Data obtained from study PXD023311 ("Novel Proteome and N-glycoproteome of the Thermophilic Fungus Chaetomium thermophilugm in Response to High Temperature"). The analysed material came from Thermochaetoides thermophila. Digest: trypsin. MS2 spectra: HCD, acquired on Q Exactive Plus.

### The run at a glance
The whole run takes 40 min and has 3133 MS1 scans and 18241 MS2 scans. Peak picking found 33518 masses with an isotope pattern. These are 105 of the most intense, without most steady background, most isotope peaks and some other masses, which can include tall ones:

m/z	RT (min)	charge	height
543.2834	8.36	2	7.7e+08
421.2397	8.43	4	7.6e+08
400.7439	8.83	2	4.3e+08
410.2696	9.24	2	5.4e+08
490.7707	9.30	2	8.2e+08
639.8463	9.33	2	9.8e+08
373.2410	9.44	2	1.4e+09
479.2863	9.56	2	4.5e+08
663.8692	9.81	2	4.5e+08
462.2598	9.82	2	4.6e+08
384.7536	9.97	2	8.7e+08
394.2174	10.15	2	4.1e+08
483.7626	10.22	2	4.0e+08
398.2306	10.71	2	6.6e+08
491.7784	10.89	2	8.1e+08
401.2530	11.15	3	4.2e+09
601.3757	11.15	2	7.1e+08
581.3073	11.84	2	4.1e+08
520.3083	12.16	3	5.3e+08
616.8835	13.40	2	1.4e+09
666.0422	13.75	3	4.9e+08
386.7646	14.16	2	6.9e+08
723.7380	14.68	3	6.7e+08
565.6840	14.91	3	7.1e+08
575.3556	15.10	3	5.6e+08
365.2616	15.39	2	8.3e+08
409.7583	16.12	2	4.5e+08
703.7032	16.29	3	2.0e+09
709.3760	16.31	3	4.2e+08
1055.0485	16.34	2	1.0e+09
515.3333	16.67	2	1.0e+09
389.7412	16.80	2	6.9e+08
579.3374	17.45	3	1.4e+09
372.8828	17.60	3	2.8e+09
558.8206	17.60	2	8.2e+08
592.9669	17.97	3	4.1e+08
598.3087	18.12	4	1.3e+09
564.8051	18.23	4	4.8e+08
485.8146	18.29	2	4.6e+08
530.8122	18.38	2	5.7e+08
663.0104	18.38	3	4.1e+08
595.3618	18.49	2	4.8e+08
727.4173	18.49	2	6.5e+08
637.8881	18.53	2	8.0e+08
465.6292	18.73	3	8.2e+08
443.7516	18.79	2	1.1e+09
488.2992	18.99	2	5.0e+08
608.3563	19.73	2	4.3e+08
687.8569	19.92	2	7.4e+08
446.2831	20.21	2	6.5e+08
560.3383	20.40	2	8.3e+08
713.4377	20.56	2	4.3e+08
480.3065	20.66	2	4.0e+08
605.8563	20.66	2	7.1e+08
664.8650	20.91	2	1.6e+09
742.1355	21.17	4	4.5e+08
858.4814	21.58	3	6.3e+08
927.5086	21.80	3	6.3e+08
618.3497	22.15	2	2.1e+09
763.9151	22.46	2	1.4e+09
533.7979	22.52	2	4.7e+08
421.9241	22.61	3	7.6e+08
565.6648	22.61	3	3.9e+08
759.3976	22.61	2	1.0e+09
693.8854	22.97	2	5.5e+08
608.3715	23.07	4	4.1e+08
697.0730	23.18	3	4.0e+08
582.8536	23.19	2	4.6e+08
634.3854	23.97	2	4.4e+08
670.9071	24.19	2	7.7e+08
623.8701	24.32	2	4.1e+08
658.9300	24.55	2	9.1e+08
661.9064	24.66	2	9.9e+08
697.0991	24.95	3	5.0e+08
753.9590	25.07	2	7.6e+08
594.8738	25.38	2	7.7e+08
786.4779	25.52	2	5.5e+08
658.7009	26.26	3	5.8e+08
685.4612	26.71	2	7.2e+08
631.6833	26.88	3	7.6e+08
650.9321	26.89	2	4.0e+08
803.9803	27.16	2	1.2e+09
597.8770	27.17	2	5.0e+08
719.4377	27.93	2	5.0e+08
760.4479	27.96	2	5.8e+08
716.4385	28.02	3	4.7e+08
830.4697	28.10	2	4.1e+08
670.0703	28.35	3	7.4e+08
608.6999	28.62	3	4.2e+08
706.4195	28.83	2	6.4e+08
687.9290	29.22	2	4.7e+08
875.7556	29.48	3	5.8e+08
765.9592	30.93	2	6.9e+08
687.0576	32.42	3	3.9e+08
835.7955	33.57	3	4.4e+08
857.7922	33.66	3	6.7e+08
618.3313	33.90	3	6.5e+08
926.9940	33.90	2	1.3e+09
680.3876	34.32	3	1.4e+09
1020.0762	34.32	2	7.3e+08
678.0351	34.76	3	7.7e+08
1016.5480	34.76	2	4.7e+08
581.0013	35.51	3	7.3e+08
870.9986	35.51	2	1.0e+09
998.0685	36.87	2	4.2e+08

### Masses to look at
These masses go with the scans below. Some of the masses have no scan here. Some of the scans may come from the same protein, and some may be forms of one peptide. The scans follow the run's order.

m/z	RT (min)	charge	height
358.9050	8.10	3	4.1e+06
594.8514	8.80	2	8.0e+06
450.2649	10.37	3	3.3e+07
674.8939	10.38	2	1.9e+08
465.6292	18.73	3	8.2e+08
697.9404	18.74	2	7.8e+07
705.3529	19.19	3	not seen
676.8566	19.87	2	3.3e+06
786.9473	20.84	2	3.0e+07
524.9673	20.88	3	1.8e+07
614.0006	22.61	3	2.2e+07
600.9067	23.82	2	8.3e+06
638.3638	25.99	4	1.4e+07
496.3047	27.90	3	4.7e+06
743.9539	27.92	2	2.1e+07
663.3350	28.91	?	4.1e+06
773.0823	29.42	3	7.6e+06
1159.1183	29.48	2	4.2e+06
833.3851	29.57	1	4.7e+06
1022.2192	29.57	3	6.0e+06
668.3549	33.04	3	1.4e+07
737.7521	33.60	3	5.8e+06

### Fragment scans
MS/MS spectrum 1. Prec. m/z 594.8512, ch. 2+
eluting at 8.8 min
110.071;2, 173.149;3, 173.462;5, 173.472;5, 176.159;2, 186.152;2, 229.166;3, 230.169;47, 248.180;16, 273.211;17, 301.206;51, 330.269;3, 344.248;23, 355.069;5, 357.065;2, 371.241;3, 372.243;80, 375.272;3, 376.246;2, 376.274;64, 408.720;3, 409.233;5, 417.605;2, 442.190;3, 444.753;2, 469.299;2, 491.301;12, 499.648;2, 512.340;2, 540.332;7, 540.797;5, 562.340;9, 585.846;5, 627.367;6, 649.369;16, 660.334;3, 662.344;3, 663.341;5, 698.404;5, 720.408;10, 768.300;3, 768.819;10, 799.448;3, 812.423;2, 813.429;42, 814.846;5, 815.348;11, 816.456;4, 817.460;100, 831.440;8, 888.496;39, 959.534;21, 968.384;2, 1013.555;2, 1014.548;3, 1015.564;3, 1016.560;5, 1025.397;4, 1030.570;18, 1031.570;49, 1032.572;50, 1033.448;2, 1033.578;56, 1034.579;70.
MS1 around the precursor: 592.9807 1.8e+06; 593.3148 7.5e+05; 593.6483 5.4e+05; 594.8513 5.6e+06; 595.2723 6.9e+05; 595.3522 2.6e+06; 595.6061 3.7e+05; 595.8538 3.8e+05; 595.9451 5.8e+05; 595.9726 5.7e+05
Best hit: [TMT6plex]-AAPASADK[TMT6plex] (prob. 0.99)
From: ATP synthase subunit 5, mitochondrial (CTHT_0005850, G0RY90, Chaetomium thermophilum)
Identified fragments:
- 376.274: y1
- 491.301: y2
- 562.340: y3
- 649.369: y4
- 720.408: y5
- 817.460: y6
- 409.233: y6^2
- 888.496: y7
- 444.753: y7^2
- 301.206: b1
- 372.243: b2
- 469.299: b3
- 540.332: b4
- 627.367: b5
- 698.404: b6
- 813.429: b7
- 799.448: y6-H2O
- 273.211: a1
- 344.248: a2
- 512.340: a4
- 585.846: precursor-H2O^2
- 442.190: internal PASAD
- 230.169: tag ion

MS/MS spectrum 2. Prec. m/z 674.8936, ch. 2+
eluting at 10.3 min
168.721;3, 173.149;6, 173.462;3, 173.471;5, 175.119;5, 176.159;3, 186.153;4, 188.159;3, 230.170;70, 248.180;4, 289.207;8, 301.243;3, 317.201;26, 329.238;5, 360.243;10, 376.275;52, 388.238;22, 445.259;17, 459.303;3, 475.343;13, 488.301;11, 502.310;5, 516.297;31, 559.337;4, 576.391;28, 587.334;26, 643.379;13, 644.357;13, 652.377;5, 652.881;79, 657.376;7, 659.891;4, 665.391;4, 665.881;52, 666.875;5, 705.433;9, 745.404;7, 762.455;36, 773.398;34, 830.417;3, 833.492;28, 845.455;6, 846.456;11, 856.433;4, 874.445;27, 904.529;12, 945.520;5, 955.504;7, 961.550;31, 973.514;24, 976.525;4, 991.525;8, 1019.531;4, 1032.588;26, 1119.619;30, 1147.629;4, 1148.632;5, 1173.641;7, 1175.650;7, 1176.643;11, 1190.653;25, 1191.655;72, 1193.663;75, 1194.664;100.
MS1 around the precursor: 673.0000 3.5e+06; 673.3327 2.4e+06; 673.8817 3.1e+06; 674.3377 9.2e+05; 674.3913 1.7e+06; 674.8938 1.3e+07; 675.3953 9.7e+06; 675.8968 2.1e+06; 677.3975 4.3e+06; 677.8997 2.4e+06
Best hit: [TMT6plex]-SAGAAGETVK[TMT6plex] (prob. 0.99)
From: ATP synthase subunit 5, mitochondrial (CTHT_0005850, G0RY90, Chaetomium thermophilum)
Identified fragments:
- 376.275: y1
- 475.343: y2
- 576.391: y3
- 705.433: y4
- 762.455: y5
- 833.492: y6
- 904.529: y7
- 961.550: y8
- 1032.588: y9
- 317.201: b1
- 388.238: b2
- 445.259: b3
- 516.297: b4
- 587.334: b5
- 644.357: b6
- 773.398: b7
- 874.445: b8
- 973.514: b9
- 856.433: b8-H2O
- 955.504: b9-H2O
- 289.207: a1
- 360.243: a2
- 488.301: a4
- 559.337: a5
- 745.404: a7
- 846.456: a8
- 945.520: a9
- 230.170: tag ion

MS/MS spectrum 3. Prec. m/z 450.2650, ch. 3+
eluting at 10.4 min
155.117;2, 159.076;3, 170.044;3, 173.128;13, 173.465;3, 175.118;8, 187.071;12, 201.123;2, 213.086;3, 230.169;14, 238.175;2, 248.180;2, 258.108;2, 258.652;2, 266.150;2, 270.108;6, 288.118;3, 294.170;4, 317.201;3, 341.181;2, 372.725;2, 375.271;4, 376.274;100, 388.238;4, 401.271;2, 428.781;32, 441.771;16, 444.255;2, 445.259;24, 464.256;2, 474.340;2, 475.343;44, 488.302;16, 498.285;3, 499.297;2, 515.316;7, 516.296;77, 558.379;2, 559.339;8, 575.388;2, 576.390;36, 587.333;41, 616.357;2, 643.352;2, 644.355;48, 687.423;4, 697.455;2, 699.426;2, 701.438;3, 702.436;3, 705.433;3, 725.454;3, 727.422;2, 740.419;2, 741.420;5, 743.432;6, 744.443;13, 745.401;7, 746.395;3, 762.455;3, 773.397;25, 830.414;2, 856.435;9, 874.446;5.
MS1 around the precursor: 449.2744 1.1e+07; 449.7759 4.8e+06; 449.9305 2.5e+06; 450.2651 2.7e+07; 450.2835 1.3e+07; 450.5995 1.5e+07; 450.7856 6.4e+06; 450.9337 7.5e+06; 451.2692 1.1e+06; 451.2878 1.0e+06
The same neutral mass as scan 2, in a different charge state and at about the same time. The peaks in common include that scan's b6, b7, b8, y1, y2, y3, y4 and y5.
Best hit: [TMT6plex]-SAGAAGETVK[TMT6plex] (prob. 0.99)
From: ATP synthase subunit 5, mitochondrial (CTHT_0005850, G0RY90, Chaetomium thermophilum)
Identified fragments:
- 376.274: y1
- 475.343: y2
- 238.175: y2^2
- 576.390: y3
- 705.433: y4
- 762.455: y5
- 317.201: b1
- 388.238: b2
- 445.259: b3
- 516.296: b4
- 587.333: b5
- 644.355: b6
- 773.397: b7
- 874.446: b8
- 558.379: y3-H2O
- 687.423: y4-H2O
- 744.443: y5-H2O
- 372.725: y5-H2O^2
- 498.285: b4-H2O
- 856.435: b8-H2O
- 488.302: a4
- 559.339: a5
- 616.357: a6
- 745.401: a7
- 159.076: internal GE-CO
- 173.128: internal TV-CO
- 187.071: internal GE
- 201.123: internal TV
- 258.108: internal AGE
- 270.108: internal GET-H2O
- 288.118: internal GET
- 230.169: tag ion

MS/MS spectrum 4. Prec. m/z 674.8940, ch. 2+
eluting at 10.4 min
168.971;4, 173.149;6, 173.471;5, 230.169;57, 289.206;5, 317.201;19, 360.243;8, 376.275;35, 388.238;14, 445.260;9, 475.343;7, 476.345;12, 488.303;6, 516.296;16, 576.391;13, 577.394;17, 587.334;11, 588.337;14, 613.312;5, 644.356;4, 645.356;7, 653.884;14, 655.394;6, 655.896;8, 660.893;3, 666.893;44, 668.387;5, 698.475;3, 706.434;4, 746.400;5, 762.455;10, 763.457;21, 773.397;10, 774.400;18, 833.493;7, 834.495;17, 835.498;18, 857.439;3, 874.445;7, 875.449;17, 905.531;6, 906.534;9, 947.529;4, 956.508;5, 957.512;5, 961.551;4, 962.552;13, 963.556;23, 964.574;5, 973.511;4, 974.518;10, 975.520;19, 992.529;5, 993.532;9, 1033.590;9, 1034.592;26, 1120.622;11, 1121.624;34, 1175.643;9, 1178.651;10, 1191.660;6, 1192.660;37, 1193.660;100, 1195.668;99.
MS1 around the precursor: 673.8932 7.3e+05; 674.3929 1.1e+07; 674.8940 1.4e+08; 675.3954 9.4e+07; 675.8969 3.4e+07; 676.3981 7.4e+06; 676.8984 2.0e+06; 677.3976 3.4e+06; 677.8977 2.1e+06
The same neutral mass as scan 3, at another charge and at about the same time. Recurring here: scan 3's b5, b6, b7, b8, y1, y2, y3 and y5.
Best hit: [TMT6plex]-SAGAAGETVK[TMT6plex] (prob. 0.99)
From: ATP synthase subunit 5, mitochondrial (CTHT_0005850, G0RY90, Chaetomium thermophilum)
Identified fragments:
- 376.275: y1
- 475.343: y2
- 576.391: y3
- 762.455: y5
- 833.493: y6
- 961.551: y8
- 317.201: b1
- 388.238: b2
- 445.260: b3
- 516.296: b4
- 587.334: b5
- 644.356: b6
- 773.397: b7
- 874.445: b8
- 973.511: b9
- 289.206: a1
- 360.243: a2
- 488.303: a4
- 230.169: tag ion

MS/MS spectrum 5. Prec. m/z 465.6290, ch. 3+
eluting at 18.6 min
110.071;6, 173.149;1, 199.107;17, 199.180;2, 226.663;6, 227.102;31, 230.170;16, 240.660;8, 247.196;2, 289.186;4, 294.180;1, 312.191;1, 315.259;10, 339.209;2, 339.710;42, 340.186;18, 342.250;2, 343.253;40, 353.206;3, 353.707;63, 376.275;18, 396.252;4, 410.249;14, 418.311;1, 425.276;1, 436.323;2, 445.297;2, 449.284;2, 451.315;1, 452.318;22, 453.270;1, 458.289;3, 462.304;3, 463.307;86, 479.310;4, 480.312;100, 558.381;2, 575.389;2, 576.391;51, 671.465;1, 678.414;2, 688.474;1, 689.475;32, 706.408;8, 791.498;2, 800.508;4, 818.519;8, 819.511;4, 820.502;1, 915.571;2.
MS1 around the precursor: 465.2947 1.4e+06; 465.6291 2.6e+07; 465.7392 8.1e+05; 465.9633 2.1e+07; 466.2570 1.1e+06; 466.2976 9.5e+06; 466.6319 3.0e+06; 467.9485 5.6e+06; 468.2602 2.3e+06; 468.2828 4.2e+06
Best hit: [TMT6plex]-LHPELLSK[TMT6plex] (prob. 0.99)
From: Fructose-bisphosphate aldolase (CTHT_0050360, G0SD09, Chaetomium thermophilum)
Identified fragments:
- 376.275: y1
- 463.307: y2
- 576.391: y3
- 689.475: y4
- 818.519: y5
- 915.571: y6
- 458.289: y6^2
- 343.253: b1
- 480.312: b2
- 240.660: b2^2
- 289.186: b3^2
- 706.408: b4
- 353.707: b4^2
- 410.249: b5^2
- 445.297: y2-H2O
- 558.381: y3-H2O
- 671.465: y4-H2O
- 800.508: y5-H2O
- 449.284: y6-H2O^2
- 462.304: b2-H2O
- 315.259: a1
- 452.318: a2
- 678.414: a4
- 199.107: internal PE-CO
- 227.102: internal PE
- 340.186: internal PEL
- 453.270: internal PELL
- 110.071: immonium H
- 230.170: tag ion

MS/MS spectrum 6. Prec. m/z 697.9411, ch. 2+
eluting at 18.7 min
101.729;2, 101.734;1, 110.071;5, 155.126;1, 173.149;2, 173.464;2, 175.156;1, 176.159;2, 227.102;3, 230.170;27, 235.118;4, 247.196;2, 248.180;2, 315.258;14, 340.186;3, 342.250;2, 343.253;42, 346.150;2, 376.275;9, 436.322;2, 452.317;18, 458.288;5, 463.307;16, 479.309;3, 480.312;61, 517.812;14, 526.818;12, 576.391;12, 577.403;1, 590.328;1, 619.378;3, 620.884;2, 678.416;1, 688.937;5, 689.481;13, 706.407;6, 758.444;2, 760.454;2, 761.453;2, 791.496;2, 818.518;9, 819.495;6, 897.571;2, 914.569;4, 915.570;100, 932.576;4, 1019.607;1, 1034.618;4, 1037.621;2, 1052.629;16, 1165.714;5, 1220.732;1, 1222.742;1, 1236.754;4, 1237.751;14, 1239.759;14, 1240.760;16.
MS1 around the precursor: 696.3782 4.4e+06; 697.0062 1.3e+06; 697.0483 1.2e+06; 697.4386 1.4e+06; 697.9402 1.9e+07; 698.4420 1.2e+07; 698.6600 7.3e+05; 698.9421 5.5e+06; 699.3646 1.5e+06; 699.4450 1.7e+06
The same neutral mass as scan 5, in a different charge state and at about the same time. The peaks in common include that scan's b4, y1, y2, y3, y4, y5, y6 and y6^2.
Best hit: [TMT6plex]-LHPELLSK[TMT6plex] (prob. 0.99)
From: Fructose-bisphosphate aldolase (CTHT_0050360, G0SD09, Chaetomium thermophilum)
Identified fragments:
- 376.275: y1
- 463.307: y2
- 576.391: y3
- 689.481: y4
- 818.518: y5
- 915.570: y6
- 458.288: y6^2
- 1052.629: y7
- 526.818: y7^2
- 343.253: b1
- 480.312: b2
- 706.407: b4
- 819.495: b5
- 932.576: b6
- 1019.607: b7
- 1034.618: y7-H2O
- 517.812: y7-H2O^2
- 914.569: b6-H2O
- 315.258: a1
- 452.317: a2
- 678.416: a4
- 791.496: a5
- 688.937: precursor-H2O^2
- 227.102: internal PE
- 235.118: internal HP
- 340.186: internal PEL
- 110.071: immonium H
- 230.170: tag ion

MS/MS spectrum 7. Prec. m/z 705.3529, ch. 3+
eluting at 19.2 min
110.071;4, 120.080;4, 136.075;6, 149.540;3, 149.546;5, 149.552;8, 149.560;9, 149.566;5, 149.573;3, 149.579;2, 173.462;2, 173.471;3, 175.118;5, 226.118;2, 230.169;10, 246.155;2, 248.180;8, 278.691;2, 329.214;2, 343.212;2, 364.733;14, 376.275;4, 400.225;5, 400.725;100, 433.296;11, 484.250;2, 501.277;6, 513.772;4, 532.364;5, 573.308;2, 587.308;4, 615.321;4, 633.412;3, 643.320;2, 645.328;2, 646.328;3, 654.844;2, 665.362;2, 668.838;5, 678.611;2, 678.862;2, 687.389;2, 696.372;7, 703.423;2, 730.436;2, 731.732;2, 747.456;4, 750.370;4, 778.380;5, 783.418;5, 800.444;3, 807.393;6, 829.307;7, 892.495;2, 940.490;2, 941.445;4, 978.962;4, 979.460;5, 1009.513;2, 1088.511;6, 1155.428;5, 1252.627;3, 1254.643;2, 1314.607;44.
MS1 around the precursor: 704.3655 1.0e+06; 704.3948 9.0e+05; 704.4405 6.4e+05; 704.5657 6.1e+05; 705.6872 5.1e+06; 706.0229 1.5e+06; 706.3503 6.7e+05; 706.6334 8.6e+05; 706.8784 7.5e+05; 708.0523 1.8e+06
Best hit: [TMT6plex]-GLREDPEFYYNPQTR (prob. 0.99)
From: Myb/SANT-like domain-containing protein (CTHT_0064930, G0SG39, Chaetomium thermophilum)
Identified fragments:
- 175.118: y1
- 501.277: y4
- 615.321: y5
- 778.380: y6
- 941.445: y7
- 1088.511: y8
- 1314.607: y10
- 278.691: b3^2
- 343.212: b4^2
- 800.444: b5
- 400.725: b5^2
- 513.772: b7^2
- 587.308: b8^2
- 668.838: b9^2
- 750.370: b10^2
- 807.393: b11^2
- 484.250: y4-NH3
- 783.418: b5-NH3
- 1009.513: b7-NH3
- 226.118: internal PQ
- 120.080: immonium F
- 136.075: immonium Y
- 230.169: tag ion

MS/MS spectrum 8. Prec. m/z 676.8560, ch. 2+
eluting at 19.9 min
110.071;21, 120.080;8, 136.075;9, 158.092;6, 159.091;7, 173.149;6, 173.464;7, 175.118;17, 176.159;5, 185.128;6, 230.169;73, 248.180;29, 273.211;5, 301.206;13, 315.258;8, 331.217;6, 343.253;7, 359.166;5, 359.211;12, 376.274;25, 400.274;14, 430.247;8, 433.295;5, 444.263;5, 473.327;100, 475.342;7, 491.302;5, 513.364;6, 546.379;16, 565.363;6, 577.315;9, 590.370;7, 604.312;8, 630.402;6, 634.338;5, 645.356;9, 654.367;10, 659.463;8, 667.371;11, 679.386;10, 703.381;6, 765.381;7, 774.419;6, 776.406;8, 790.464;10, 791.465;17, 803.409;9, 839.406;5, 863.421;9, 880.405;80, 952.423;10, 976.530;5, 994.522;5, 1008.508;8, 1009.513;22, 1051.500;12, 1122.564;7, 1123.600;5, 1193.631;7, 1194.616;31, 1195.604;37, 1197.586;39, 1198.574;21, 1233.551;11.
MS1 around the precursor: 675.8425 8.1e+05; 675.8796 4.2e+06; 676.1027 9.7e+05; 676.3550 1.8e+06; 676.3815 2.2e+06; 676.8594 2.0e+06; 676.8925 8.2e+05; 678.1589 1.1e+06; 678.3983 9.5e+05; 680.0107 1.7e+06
Best hit: [TMT6plex]-AVMNMSLGGSR isolated at M+1 (prob. 0.90)
From: Peptidase S8/S53 domain-containing protein (CTHT_0047840, G0SAU7, Chaetomium thermophilum)
Identified fragments:
- 175.118: y1
- 952.423: y9
- 1051.500: y10
- 301.206: b1
- 400.274: b2
- 645.356: b4
- 776.406: b5
- 863.421: b6
- 158.092: y1-NH3
- 359.166: y4-NH3
- 273.211: a1
- 230.169: tag ion

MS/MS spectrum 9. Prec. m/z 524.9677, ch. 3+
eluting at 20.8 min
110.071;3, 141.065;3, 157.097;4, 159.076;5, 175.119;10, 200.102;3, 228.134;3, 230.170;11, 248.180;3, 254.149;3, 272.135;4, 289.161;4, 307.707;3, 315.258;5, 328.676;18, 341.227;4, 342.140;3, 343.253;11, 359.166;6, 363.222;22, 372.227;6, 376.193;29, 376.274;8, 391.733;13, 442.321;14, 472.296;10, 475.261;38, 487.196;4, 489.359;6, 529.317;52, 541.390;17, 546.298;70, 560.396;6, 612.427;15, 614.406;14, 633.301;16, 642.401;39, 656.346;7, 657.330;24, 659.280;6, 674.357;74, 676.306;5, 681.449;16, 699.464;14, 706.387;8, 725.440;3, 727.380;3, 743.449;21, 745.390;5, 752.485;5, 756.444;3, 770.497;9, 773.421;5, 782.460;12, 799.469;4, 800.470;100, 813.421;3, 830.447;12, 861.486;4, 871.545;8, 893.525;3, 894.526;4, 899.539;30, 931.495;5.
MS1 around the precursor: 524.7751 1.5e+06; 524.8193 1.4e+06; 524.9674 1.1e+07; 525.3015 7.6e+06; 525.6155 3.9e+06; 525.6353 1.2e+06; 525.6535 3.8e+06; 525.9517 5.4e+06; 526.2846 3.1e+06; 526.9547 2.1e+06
Best hit: [TMT6plex]-LEGITGVQAVSNR (prob. 0.99)
From: Peptidase S8/S53 domain-containing protein (CTHT_0047840, G0SAU7, Chaetomium thermophilum)
Identified fragments:
- 175.119: y1
- 289.161: y2
- 376.193: y3
- 475.261: y4
- 546.298: y5
- 674.357: y6
- 773.421: y7
- 830.447: y8
- 931.495: y9
- 343.253: b1
- 472.296: b2
- 529.317: b3
- 642.401: b4
- 743.449: b5
- 800.470: b6
- 899.539: b7
- 272.135: y2-NH3
- 359.166: y3-NH3
- 656.346: y6-H2O
- 657.330: y6-NH3
- 328.676: y6-H2O^2
- 813.421: y8-NH3
- 725.440: b5-H2O
- 782.460: b6-H2O
- 315.258: a1
- 614.406: a4
- 871.545: a7
- 141.065: internal TG-H2O
- 157.097: internal GV
- 159.076: internal TG
- 200.102: internal QA
- 228.134: internal VQ
- 230.170: tag ion

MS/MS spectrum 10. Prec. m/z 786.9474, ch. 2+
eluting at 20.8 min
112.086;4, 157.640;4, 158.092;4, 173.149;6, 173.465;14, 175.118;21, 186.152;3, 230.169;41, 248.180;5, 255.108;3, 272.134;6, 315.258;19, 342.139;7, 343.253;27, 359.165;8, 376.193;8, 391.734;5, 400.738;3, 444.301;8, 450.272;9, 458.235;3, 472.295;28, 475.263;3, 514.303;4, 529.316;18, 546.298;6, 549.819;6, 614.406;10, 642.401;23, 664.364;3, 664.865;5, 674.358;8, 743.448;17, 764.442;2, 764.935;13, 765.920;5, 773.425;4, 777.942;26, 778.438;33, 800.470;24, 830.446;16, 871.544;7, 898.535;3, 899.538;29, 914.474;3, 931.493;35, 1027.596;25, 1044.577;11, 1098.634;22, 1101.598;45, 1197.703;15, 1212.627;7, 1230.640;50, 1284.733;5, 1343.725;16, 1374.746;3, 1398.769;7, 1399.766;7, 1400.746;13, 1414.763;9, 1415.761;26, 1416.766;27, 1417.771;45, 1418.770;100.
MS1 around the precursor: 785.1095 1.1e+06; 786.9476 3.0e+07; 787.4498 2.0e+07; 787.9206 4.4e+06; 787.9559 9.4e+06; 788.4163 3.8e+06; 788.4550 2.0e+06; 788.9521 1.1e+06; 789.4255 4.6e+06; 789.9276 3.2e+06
Same neutral mass as scan 9, in a different charge state and at about the same time. The peaks in common include that scan's y1, y3, y4, y5, y6, y7, y8 and y9.
Best hit: [TMT6plex]-LEGITGVQAVSNR (prob. 0.99)
From: Peptidase S8/S53 domain-containing protein (CTHT_0047840, G0SAU7, Chaetomium thermophilum)
Identified fragments:
- 175.118: y1
- 376.193: y3
- 475.263: y4
- 546.298: y5
- 674.358: y6
- 773.425: y7
- 830.446: y8
- 931.493: y9
- 1044.577: y10
- 1101.598: y11
- 1230.640: y12
- 343.253: b1
- 472.295: b2
- 529.316: b3
- 642.401: b4
- 743.448: b5
- 800.470: b6
- 899.538: b7
- 1027.596: b8
- 1098.634: b9
- 1197.703: b10
- 1284.733: b11
- 1398.769: b12
- 158.092: y1-NH3
- 272.134: y2-NH3
- 359.165: y3-NH3
- 458.235: y4-NH3
- 914.474: y9-NH3
- 1212.627: y12-H2O
- 315.258: a1
- 444.301: a2
- 614.406: a4
- 871.544: a7
- 777.942: precursor-H2O^2
- 778.438: precursor-NH3^2
- 112.086: immonium R-NH3
- 230.169: tag ion
- 1399.766: b12 M+1

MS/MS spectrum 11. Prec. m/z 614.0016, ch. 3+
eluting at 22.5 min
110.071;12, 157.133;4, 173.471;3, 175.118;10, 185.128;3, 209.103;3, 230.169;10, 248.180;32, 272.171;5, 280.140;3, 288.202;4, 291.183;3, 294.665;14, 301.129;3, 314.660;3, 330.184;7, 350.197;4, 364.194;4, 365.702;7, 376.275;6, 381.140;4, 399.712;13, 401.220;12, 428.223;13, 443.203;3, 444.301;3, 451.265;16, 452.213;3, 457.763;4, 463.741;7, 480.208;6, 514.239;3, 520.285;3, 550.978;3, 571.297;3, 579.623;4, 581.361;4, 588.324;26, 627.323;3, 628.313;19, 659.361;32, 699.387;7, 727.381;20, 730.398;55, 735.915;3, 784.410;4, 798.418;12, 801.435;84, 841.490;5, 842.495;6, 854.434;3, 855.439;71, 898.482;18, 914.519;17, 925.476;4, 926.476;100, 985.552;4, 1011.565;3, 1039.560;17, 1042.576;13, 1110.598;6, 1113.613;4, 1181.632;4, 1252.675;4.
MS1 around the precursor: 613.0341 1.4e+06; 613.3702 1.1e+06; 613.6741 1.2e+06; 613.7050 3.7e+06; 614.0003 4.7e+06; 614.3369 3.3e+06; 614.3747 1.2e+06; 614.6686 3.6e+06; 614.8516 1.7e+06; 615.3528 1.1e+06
Best hit: [TMT6plex]-Q[Ammonia-loss]EASVAGAIAAAHYIR (prob. 0.70)
From: Fructose-bisphosphate aldolase (CTHT_0050360, G0SD09, Chaetomium thermophilum), if the peptide is right
Identified fragments:
- 175.118: y1
- 288.202: y2
- 451.265: y3
- 588.324: y4
- 294.665: y4^2
- 659.361: y5
- 330.184: y5^2
- 730.398: y6
- 365.702: y6^2
- 801.435: y7
- 401.220: y7^2
- 914.519: y8
- 457.763: y8^2
- 985.552: y9
- 1042.576: y10
- 1113.613: y11
- 628.313: b4
- 727.381: b5
- 798.418: b6
- 855.439: b7
- 926.476: b8
- 1039.560: b9
- 1110.598: b10
- 1181.632: b11
- 1252.675: b12
- 571.297: y4-NH3
- 784.410: y7-NH3
- 699.387: a5
- 898.482: a8
- 1011.565: a9
- 157.133: internal AI-CO
- 185.128: internal AI
- 209.103: internal AH
- 280.140: internal AAH
- 301.129: internal HY
- 443.203: internal AAHY
- 110.071: immonium H
- 230.169: tag ion

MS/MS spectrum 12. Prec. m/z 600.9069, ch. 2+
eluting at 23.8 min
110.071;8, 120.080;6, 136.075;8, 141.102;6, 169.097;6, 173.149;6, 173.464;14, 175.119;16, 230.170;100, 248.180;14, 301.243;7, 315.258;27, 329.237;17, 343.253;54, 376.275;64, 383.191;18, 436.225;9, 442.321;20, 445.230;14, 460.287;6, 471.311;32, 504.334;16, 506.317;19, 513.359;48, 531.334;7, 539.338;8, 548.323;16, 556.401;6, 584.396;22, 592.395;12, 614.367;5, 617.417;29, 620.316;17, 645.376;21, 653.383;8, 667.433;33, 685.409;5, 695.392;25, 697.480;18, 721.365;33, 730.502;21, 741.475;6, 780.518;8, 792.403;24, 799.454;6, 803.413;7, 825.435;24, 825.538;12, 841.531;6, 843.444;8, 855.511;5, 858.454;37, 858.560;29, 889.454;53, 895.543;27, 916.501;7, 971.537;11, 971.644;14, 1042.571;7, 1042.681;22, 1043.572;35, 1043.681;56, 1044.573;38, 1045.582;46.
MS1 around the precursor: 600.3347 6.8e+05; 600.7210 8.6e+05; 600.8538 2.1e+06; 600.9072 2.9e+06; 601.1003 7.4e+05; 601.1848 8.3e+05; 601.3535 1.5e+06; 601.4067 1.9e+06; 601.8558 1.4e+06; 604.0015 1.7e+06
Best hit: [TMT6plex]-LGALLQK[TMT6plex] (prob. 0.90)
From: ATP synthase subunit 5, mitochondrial (CTHT_0005850, G0RY90, Chaetomium thermophilum)
Identified fragments:
- 376.275: y1
- 504.334: y2
- 617.417: y3
- 730.502: y4
- 858.560: y6
- 343.253: b1
- 471.311: b3
- 584.396: b4
- 697.480: b5
- 825.538: b6
- 841.531: y6-NH3
- 315.258: a1
- 556.401: a4
- 592.395: precursor-NH3^2
- 230.170: tag ion

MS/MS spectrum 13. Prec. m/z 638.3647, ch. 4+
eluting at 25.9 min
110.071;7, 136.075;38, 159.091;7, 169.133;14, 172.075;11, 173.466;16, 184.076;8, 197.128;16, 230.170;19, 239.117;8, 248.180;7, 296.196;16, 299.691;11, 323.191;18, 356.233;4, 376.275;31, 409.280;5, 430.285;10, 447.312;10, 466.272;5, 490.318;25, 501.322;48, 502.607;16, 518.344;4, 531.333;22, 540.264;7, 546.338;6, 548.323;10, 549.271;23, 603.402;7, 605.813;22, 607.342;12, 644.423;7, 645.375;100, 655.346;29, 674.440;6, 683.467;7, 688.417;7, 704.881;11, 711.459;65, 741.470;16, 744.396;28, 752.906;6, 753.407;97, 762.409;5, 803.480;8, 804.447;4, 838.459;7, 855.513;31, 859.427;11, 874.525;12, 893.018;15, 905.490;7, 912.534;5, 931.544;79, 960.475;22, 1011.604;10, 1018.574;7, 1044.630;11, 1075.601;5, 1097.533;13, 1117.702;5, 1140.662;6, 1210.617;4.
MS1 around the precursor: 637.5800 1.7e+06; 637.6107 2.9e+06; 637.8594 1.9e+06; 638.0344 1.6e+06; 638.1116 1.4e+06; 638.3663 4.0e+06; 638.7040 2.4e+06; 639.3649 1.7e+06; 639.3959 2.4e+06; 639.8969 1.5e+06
Best hit: [TMT6plex]-SIAPLYGIPVVLHTDHC[Carbamidomethyl]AK[TMT6plex] isolated at M+1 (prob. 0.99)
From: Fructose-bisphosphate aldolase (CTHT_0050360, G0SD09, Chaetomium thermophilum)
Identified fragments:
- 376.275: y1
- 447.312: y2
- 607.342: y3
- 744.396: y4
- 859.427: y5
- 960.475: y6
- 1097.533: y7
- 549.271: y7^2
- 1210.617: y8
- 605.813: y8^2
- 655.346: y9^2
- 704.881: y10^2
- 753.407: y11^2
- 502.607: y11^3
- 838.459: y13^2
- 430.285: b2
- 501.322: b3
- 711.459: b5
- 874.525: b6
- 931.544: b7
- 1044.630: b8
- 540.264: y7-H2O^2
- 683.467: a5
- 169.133: internal PV-CO
- 197.128: internal PV
- 296.196: internal PVV
- 409.280: internal IPVV
- 546.338: internal PVVLH
- 110.071: immonium H
- 136.075: immonium Y
- 230.170: tag ion

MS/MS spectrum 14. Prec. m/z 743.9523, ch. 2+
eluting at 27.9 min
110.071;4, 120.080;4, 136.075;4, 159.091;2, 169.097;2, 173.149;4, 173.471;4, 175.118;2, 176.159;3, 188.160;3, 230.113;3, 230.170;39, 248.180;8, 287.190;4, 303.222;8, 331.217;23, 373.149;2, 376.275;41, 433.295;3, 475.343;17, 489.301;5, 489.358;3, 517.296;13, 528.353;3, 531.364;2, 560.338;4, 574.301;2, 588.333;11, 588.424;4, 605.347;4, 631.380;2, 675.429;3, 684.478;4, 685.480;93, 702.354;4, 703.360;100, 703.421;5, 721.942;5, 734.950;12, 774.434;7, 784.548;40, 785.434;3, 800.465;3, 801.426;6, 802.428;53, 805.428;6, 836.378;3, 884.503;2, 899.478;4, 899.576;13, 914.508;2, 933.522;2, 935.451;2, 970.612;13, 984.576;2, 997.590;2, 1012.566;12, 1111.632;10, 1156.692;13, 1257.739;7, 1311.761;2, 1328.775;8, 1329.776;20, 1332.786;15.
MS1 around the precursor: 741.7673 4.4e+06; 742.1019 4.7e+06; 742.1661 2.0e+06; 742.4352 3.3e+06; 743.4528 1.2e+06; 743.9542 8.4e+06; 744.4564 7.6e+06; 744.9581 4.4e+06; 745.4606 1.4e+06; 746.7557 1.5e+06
Best hit: [TMT6plex]-TWADVPLVK[TMT6plex] (prob. 0.99)
From: Putative suppressor of profilin protein (CTHT_0036620, G0S7K3, Chaetomium thermophilum)
Identified fragments:
- 376.275: y1
- 475.343: y2
- 588.424: y3
- 685.480: y4
- 784.548: y5
- 899.576: y6
- 970.612: y7
- 1156.692: y8
- 331.217: b1
- 517.296: b2
- 588.333: b3
- 703.360: b4
- 802.428: b5
- 899.478: b6
- 1012.566: b7
- 1111.632: b8
- 303.222: a1
- 489.301: a2
- 560.338: a3
- 774.434: a5
- 984.576: a7
- 734.950: precursor-H2O^2
- 373.149: internal WAD
- 159.091: immonium W
- 230.170: tag ion

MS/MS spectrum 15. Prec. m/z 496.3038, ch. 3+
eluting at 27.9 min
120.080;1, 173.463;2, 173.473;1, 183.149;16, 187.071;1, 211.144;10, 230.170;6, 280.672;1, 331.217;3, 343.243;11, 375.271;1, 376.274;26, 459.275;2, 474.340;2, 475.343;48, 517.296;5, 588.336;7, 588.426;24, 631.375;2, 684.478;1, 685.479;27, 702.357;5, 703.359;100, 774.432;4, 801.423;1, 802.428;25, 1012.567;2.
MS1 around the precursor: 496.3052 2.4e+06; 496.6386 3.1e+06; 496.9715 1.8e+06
The same neutral mass as scan 14, at another charge and at about the same time. The peaks in common include scan 14's b3, b4, b5, b7, y1, y2, y3 and y4.
Best hit: [TMT6plex]-TWADVPLVK[TMT6plex] (prob. 0.99)
From: Putative suppressor of profilin protein (CTHT_0036620, G0S7K3, Chaetomium thermophilum)
Identified fragments:
- 376.274: y1
- 475.343: y2
- 588.426: y3
- 685.479: y4
- 343.243: y4^2
- 331.217: b1
- 517.296: b2
- 588.336: b3
- 703.359: b4
- 802.428: b5
- 1012.567: b7
- 774.432: a5
- 183.149: internal PL-CO
- 187.071: internal AD
- 211.144: internal PL
- 230.170: tag ion

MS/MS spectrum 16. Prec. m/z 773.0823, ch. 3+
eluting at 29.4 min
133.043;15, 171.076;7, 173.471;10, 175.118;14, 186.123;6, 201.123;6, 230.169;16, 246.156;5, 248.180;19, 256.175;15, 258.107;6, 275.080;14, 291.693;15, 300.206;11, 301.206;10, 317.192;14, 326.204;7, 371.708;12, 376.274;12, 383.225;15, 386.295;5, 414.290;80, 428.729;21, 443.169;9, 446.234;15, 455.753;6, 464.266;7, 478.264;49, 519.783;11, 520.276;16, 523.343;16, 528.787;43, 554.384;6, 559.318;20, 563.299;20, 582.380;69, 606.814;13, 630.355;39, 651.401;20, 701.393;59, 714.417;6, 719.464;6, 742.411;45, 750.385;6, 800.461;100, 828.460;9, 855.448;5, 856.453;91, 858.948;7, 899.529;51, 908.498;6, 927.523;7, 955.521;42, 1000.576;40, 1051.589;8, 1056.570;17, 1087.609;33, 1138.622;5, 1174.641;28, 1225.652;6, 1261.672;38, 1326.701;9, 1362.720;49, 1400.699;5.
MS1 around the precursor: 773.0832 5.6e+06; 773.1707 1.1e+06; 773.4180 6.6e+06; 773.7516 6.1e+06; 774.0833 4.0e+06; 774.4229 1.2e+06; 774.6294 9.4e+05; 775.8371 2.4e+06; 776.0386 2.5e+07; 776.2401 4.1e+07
Best hit: [TMT6plex]-AIPAC[Carbamidomethyl]NVTSSSTVVAALEAAR (prob. 0.99)
From: Fructose-bisphosphate aldolase (CTHT_0050360, G0SD09, Chaetomium thermophilum)
Identified fragments:
- 175.118: y1
- 246.156: y2
- 317.192: y3
- 446.234: y4
- 559.318: y5
- 630.355: y6
- 701.393: y7
- 800.461: y8
- 899.529: y9
- 1000.576: y10
- 1087.609: y11
- 1174.641: y12
- 1261.672: y13
- 1362.720: y14
- 301.206: b1
- 414.290: b2
- 582.380: b4
- 742.411: b5
- 856.453: b6
- 955.521: b7
- 1056.570: b8
- 1400.699: b12-H2O
- 386.295: a2
- 554.384: a4
- 714.417: a5
- 828.460: a6
- 927.523: a7
- 201.123: internal VT
- 275.080: internal C[Carbamidomethyl]N
- 443.169: internal PAC[Carbamidomethyl]N
- 133.043: immonium C(cam)
- 230.169: tag ion

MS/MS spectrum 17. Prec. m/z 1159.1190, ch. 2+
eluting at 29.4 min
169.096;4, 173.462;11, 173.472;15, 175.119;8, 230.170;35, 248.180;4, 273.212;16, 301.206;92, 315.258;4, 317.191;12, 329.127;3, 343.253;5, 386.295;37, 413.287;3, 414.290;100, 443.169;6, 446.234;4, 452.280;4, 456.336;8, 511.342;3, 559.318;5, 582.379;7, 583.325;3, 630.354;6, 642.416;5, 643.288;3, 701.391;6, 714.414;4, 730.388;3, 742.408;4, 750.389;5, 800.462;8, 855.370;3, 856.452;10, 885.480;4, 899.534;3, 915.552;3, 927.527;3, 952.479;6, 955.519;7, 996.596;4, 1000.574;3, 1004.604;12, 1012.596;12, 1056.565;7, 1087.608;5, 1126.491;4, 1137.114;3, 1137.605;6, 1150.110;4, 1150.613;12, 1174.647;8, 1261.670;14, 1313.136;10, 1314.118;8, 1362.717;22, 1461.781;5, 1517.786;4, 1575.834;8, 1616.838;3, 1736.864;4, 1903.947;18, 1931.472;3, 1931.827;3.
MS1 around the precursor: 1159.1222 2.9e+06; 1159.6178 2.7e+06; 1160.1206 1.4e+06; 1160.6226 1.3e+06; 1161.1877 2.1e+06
Same neutral mass as scan 16, in a different charge state and at about the same time. Recurring here: that scan's y7, y8, y9, y10, y11, y12, y13 and y14.
Best hit: [TMT6plex]-AIPAC[Carbamidomethyl]NVTSSSTVVAALEAAR (prob. 0.99)
From: Fructose-bisphosphate aldolase (CTHT_0050360, G0SD09, Chaetomium thermophilum)
Identified fragments:
- 175.119: y1
- 317.191: y3
- 446.234: y4
- 559.318: y5
- 630.354: y6
- 701.391: y7
- 800.462: y8
- 899.534: y9
- 1000.574: y10
- 1087.608: y11
- 1174.647: y12
- 1261.670: y13
- 1362.717: y14
- 1461.781: y15
- 1575.834: y16
- 1903.947: y19
- 952.479: y19^2
- 301.206: b1
- 414.290: b2
- 511.342: b3
- 582.379: b4
- 742.408: b5
- 856.452: b6
- 955.519: b7
- 1056.565: b8
- 1517.786: b13
- 1616.838: b14
- 273.212: a1
- 386.295: a2
- 714.414: a5
- 927.527: a7
- 1150.110: precursor-H2O^2
- 1150.613: precursor-NH3^2
- 169.096: internal PA
- 329.127: internal PAC[Carbamidomethyl]
- 443.169: internal PAC[Carbamidomethyl]N
- 643.288: internal PAC[Carbamidomethyl]NVT
- 230.170: tag ion

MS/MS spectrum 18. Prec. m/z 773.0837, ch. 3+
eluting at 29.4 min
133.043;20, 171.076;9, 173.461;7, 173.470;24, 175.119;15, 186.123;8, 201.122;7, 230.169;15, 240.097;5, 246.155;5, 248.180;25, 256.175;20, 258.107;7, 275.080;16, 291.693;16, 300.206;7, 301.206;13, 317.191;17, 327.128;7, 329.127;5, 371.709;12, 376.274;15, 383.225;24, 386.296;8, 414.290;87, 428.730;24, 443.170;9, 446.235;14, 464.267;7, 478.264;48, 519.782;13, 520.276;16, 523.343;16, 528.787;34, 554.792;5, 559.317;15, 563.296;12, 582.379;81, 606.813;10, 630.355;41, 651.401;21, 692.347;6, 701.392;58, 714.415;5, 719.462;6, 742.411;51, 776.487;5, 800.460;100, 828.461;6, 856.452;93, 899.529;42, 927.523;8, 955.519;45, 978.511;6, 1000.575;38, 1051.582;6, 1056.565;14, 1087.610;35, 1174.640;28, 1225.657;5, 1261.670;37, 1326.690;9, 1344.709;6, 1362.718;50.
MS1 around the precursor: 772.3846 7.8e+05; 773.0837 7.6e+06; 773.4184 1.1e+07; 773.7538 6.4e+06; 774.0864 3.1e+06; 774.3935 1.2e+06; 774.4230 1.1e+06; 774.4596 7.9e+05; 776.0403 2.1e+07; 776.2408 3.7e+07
Same precursor as scan 16 and at about the same time. Shared peaks include that scan's y7, y8, y9, y10, y11, y12, y13 and y14.
Best hit: [TMT6plex]-AIPAC[Carbamidomethyl]NVTSSSTVVAALEAAR (prob. 0.99)
From: Fructose-bisphosphate aldolase (CTHT_0050360, G0SD09, Chaetomium thermophilum)
Identified fragments:
- 175.119: y1
- 246.155: y2
- 317.191: y3
- 446.235: y4
- 559.317: y5
- 630.355: y6
- 701.392: y7
- 800.460: y8
- 899.529: y9
- 1000.575: y10
- 1087.610: y11
- 1174.640: y12
- 1261.670: y13
- 1362.718: y14
- 301.206: b1
- 414.290: b2
- 582.379: b4
- 742.411: b5
- 856.452: b6
- 955.519: b7
- 1056.565: b8
- 1344.709: y14-H2O
- 386.296: a2
- 714.415: a5
- 828.461: a6
- 927.523: a7
- 201.122: internal VT
- 275.080: internal C[Carbamidomethyl]N
- 329.127: internal PAC[Carbamidomethyl]
- 443.170: internal PAC[Carbamidomethyl]N
- 133.043: immonium C(cam)
- 230.169: tag ion

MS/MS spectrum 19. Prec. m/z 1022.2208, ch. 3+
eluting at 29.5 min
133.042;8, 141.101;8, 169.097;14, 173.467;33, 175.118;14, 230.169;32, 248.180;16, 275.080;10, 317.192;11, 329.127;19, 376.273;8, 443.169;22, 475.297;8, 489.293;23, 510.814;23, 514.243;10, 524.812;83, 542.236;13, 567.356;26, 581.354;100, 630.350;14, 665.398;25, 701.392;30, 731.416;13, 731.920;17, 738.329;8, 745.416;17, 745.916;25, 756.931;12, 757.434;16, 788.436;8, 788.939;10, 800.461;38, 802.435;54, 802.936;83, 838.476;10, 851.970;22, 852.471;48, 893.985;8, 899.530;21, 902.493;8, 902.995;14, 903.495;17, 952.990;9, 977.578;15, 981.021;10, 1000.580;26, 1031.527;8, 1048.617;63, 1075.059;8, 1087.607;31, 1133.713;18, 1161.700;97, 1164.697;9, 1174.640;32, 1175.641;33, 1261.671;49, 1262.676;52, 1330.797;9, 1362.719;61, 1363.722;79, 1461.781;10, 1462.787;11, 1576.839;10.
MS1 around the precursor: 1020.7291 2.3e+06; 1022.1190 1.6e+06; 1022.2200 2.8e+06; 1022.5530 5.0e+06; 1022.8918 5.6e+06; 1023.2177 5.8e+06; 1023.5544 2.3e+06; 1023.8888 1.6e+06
Compared with scan 18, this peptide measures about 747.41 Da heavier. Shared peaks include scan 18's y7, y8, y9, y10, y11, y12, y13 and y14. Shifted by that mass: that scan's b1 to 1048.617 (b5 here), b2 to 1161.700 (b6 here).
Best hit: [TMT6plex]-E[Carbamidomethyl]K[TMT6plex]GFAIPAC[Carbamidomethyl]NVTSSSTVVAALEAAR (prob. 0.70)
From: Fructose-bisphosphate aldolase (CTHT_0050360, G0SD09, Chaetomium thermophilum), if the peptide is right
Identified fragments:
- 175.118: y1
- 317.192: y3
- 630.350: y6
- 701.392: y7
- 800.461: y8
- 899.530: y9
- 1000.580: y10
- 1087.607: y11
- 1174.640: y12
- 1261.671: y13
- 1362.719: y14
- 1461.781: y15
- 977.578: b4
- 489.293: b4^2
- 1048.617: b5
- 524.812: b5^2
- 1161.700: b6
- 581.354: b6^2
- 665.398: b8^2
- 745.416: b9^2
- 802.435: b10^2
- 851.970: b11^2
- 902.493: b12^2
- 893.985: b12-NH3^2
- 1075.059: b16-NH3^2
- 1133.713: a6
- 141.101: internal PA-CO
- 169.097: internal PA
- 275.080: internal C[Carbamidomethyl]N
- 329.127: internal PAC[Carbamidomethyl]
- 443.169: internal PAC[Carbamidomethyl]N
- 542.236: internal PAC[Carbamidomethyl]NV
- 133.042: immonium C(cam)
- 230.169: tag ion
- 745.916: b9^2 M+1
- 802.936: b10^2 M+1
- 902.995: b12^2 M+1
- 903.495: b12^2 M+2
- 1175.641: y12 M+1
- 1262.676: y13 M+1
- 1363.722: y14 M+1
- 1462.787: y15 M+1

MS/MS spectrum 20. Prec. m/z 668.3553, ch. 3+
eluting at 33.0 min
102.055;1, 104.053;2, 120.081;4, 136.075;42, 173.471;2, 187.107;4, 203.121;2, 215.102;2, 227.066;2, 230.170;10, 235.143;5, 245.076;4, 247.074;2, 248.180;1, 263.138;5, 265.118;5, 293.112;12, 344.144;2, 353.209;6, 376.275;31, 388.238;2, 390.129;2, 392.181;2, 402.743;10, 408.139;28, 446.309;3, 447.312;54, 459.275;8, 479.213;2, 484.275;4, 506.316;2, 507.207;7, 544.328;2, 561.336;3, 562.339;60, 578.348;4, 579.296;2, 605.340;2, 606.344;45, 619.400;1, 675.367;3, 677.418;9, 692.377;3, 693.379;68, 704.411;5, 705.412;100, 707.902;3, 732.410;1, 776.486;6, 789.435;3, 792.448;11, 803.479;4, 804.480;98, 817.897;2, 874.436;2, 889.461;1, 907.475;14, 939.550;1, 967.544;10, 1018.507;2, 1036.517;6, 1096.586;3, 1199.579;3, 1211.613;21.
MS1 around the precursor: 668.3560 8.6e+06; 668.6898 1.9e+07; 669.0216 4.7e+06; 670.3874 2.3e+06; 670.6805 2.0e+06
Best hit: [TMT6plex]-GTAFVVYEDVMDAK[TMT6plex] (prob. 0.99)
From: RRM domain-containing protein (CTHT_0054490, G0SBR3, Chaetomium thermophilum)
Identified fragments:
- 376.275: y1
- 447.312: y2
- 562.339: y3
- 693.379: y4
- 792.448: y5
- 907.475: y6
- 1036.517: y7
- 1199.579: y8
- 388.238: b2
- 459.275: b3
- 606.344: b4
- 705.412: b5
- 804.480: b6
- 967.544: b7
- 1096.586: b8
- 1211.613: b9
- 544.328: y3-H2O
- 675.367: y4-H2O
- 889.461: y6-H2O
- 1018.507: y7-H2O
- 578.348: a4
- 677.418: a5
- 776.486: a6
- 939.550: a7
- 187.107: internal DV-CO
- 215.102: internal DV
- 227.066: internal ED-H2O
- 235.143: internal VY-CO
- 245.076: internal ED
- 247.074: internal MD
- 263.138: internal VY
- 265.118: internal YE-CO
- 293.112: internal YE
- 344.144: internal EDV
- 390.129: internal YED-H2O
- 392.181: internal VYE
- 408.139: internal YED
- 507.207: internal VYED
- 102.055: immonium E
- 104.053: immonium M
- 120.081: immonium F
- 136.075: immonium Y
- 230.170: tag ion

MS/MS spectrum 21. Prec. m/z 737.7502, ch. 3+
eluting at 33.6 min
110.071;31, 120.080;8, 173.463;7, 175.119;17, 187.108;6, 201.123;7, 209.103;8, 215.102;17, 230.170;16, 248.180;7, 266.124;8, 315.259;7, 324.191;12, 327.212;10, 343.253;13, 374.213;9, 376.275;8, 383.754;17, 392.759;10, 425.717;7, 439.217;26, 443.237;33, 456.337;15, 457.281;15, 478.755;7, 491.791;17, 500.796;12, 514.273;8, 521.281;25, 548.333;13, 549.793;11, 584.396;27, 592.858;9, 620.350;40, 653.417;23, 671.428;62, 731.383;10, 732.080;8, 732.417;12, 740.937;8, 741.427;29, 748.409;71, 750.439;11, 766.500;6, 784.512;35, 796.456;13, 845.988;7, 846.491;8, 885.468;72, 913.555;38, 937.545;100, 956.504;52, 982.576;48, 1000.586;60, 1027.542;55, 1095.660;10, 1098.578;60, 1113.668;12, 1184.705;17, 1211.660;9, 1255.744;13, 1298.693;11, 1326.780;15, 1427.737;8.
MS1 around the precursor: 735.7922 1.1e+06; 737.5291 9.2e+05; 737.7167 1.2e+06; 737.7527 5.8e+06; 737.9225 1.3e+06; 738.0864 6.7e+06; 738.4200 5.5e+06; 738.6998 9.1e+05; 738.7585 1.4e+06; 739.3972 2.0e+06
Best hit: [TMT6plex]-ILQSIESIAAAHQVFAQR (prob. 0.99)
From: Putative suppressor of profilin protein (CTHT_0036620, G0S7K3, Chaetomium thermophilum)
Identified fragments:
- 175.119: y1
- 374.213: y3
- 521.281: y4
- 620.350: y5
- 748.409: y6
- 885.468: y7
- 443.237: y7^2
- 956.504: y8
- 478.755: y8^2
- 1027.542: y9
- 514.273: y9^2
- 1098.578: y10
- 549.793: y10^2
- 1211.660: y11
- 1298.693: y12
- 1427.737: y13
- 343.253: b1
- 456.337: b2
- 584.396: b3
- 671.428: b4
- 784.512: b5
- 913.555: b6
- 1000.586: b7
- 1113.668: b8
- 1184.705: b9
- 1255.744: b10
- 1326.780: b11
- 732.417: b12^2
- 796.456: b13^2
- 845.988: b14^2
- 731.383: y6-NH3
- 653.417: b4-H2O
- 766.500: b5-H2O
- 982.576: b7-H2O
- 1095.660: b8-H2O
- 315.259: a1
- 732.080: precursor-NH3^3
- 201.123: internal SI
- 209.103: internal AH
- 266.124: internal HQ
- 110.071: immonium H
- 120.080: immonium F
- 230.170: tag ion
- 846.491: b14^2 M+1

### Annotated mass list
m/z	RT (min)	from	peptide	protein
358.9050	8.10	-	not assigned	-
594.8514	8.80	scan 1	[TMT6plex]-AAPASADK[TMT6plex]	ATP synthase subunit 5, mitochondrial (G0RY90)
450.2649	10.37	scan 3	[TMT6plex]-SAGAAGETVK[TMT6plex]	ATP synthase subunit 5, mitochondrial (G0RY90)
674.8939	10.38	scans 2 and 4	[TMT6plex]-SAGAAGETVK[TMT6plex]	ATP synthase subunit 5, mitochondrial (G0RY90)
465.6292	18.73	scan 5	[TMT6plex]-LHPELLSK[TMT6plex]	Fructose-bisphosphate aldolase (G0SD09)
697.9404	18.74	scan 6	[TMT6plex]-LHPELLSK[TMT6plex]	Fructose-bisphosphate aldolase (G0SD09)
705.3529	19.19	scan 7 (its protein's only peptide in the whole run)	[TMT6plex]-GLREDPEFYYNPQTR	Myb/SANT-like domain-containing protein (G0SG39) (rests on one peptide)
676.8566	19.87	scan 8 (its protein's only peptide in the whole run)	[TMT6plex]-AVMNMSLGGSR isolated at M+1	Peptidase S8/S53 domain-containing protein (G0SAU7) (rests on one peptide)
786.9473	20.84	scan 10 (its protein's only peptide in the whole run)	[TMT6plex]-LEGITGVQAVSNR	Peptidase S8/S53 domain-containing protein (G0SAU7) (rests on one peptide)
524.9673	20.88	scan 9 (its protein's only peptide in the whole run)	[TMT6plex]-LEGITGVQAVSNR	Peptidase S8/S53 domain-containing protein (G0SAU7) (rests on one peptide)
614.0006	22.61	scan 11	[TMT6plex]-Q[Ammonia-loss]EASVAGAIAAAHYIR (uncertain)	Fructose-bisphosphate aldolase (G0SD09), if the peptide is right
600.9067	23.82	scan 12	[TMT6plex]-LGALLQK[TMT6plex]	ATP synthase subunit 5, mitochondrial (G0RY90)
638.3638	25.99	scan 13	[TMT6plex]-SIAPLYGIPVVLHTDHC[Carbamidomethyl]AK[TMT6plex] isolated at M+1	Fructose-bisphosphate aldolase (G0SD09)
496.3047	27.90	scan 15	[TMT6plex]-TWADVPLVK[TMT6plex]	Putative suppressor of profilin protein (G0S7K3)
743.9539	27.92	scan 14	[TMT6plex]-TWADVPLVK[TMT6plex]	Putative suppressor of profilin protein (G0S7K3)
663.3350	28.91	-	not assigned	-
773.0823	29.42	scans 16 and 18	[TMT6plex]-AIPAC[Carbamidomethyl]NVTSSSTVVAALEAAR	Fructose-bisphosphate aldolase (G0SD09)
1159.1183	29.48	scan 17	[TMT6plex]-AIPAC[Carbamidomethyl]NVTSSSTVVAALEAAR	Fructose-bisphosphate aldolase (G0SD09)
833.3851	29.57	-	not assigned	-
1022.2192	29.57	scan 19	[TMT6plex]-E[Carbamidomethyl]K[TMT6plex]GFAIPAC[Carbamidomethyl]NVTSSSTVVAALEAAR (uncertain)	Fructose-bisphosphate aldolase (G0SD09), if the peptide is right
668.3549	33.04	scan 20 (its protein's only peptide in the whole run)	[TMT6plex]-GTAFVVYEDVMDAK[TMT6plex]	RRM domain-containing protein (G0SBR3) (rests on one peptide)
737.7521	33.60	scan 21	[TMT6plex]-ILQSIESIAAAHQVFAQR	Putative suppressor of profilin protein (G0S7K3)

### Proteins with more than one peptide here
- Scans 1, 2, 3, 4 and 12: 3 peptides of ATP synthase subunit 5, mitochondrial (CTHT_0005850, G0RY90, Chaetomium thermophilum). These scans cover residues 28-35, 73-79 and 107-116 of its 225 residues.
- Scans 5, 6, 13, 16, 17 and 18: 3 peptides of Fructose-bisphosphate aldolase (CTHT_0050360, G0SD09, Chaetomium thermophilum). These scans cover residues 32-52, 98-116 and 219-226 of its 337 residues. Scans 11 and 19 may belong here too.
- Scans 8, 9 and 10: 2 peptides of Peptidase S8/S53 domain-containing protein (CTHT_0047840, G0SAU7, Chaetomium thermophilum). These scans cover residues 271-281 and 387-399 of its 496 residues.
- Scans 14, 15 and 21: 2 peptides of Putative suppressor of profilin protein (CTHT_0036620, G0S7K3, Chaetomium thermophilum). These scans cover residues 85-102 and 849-857 of its 867 residues.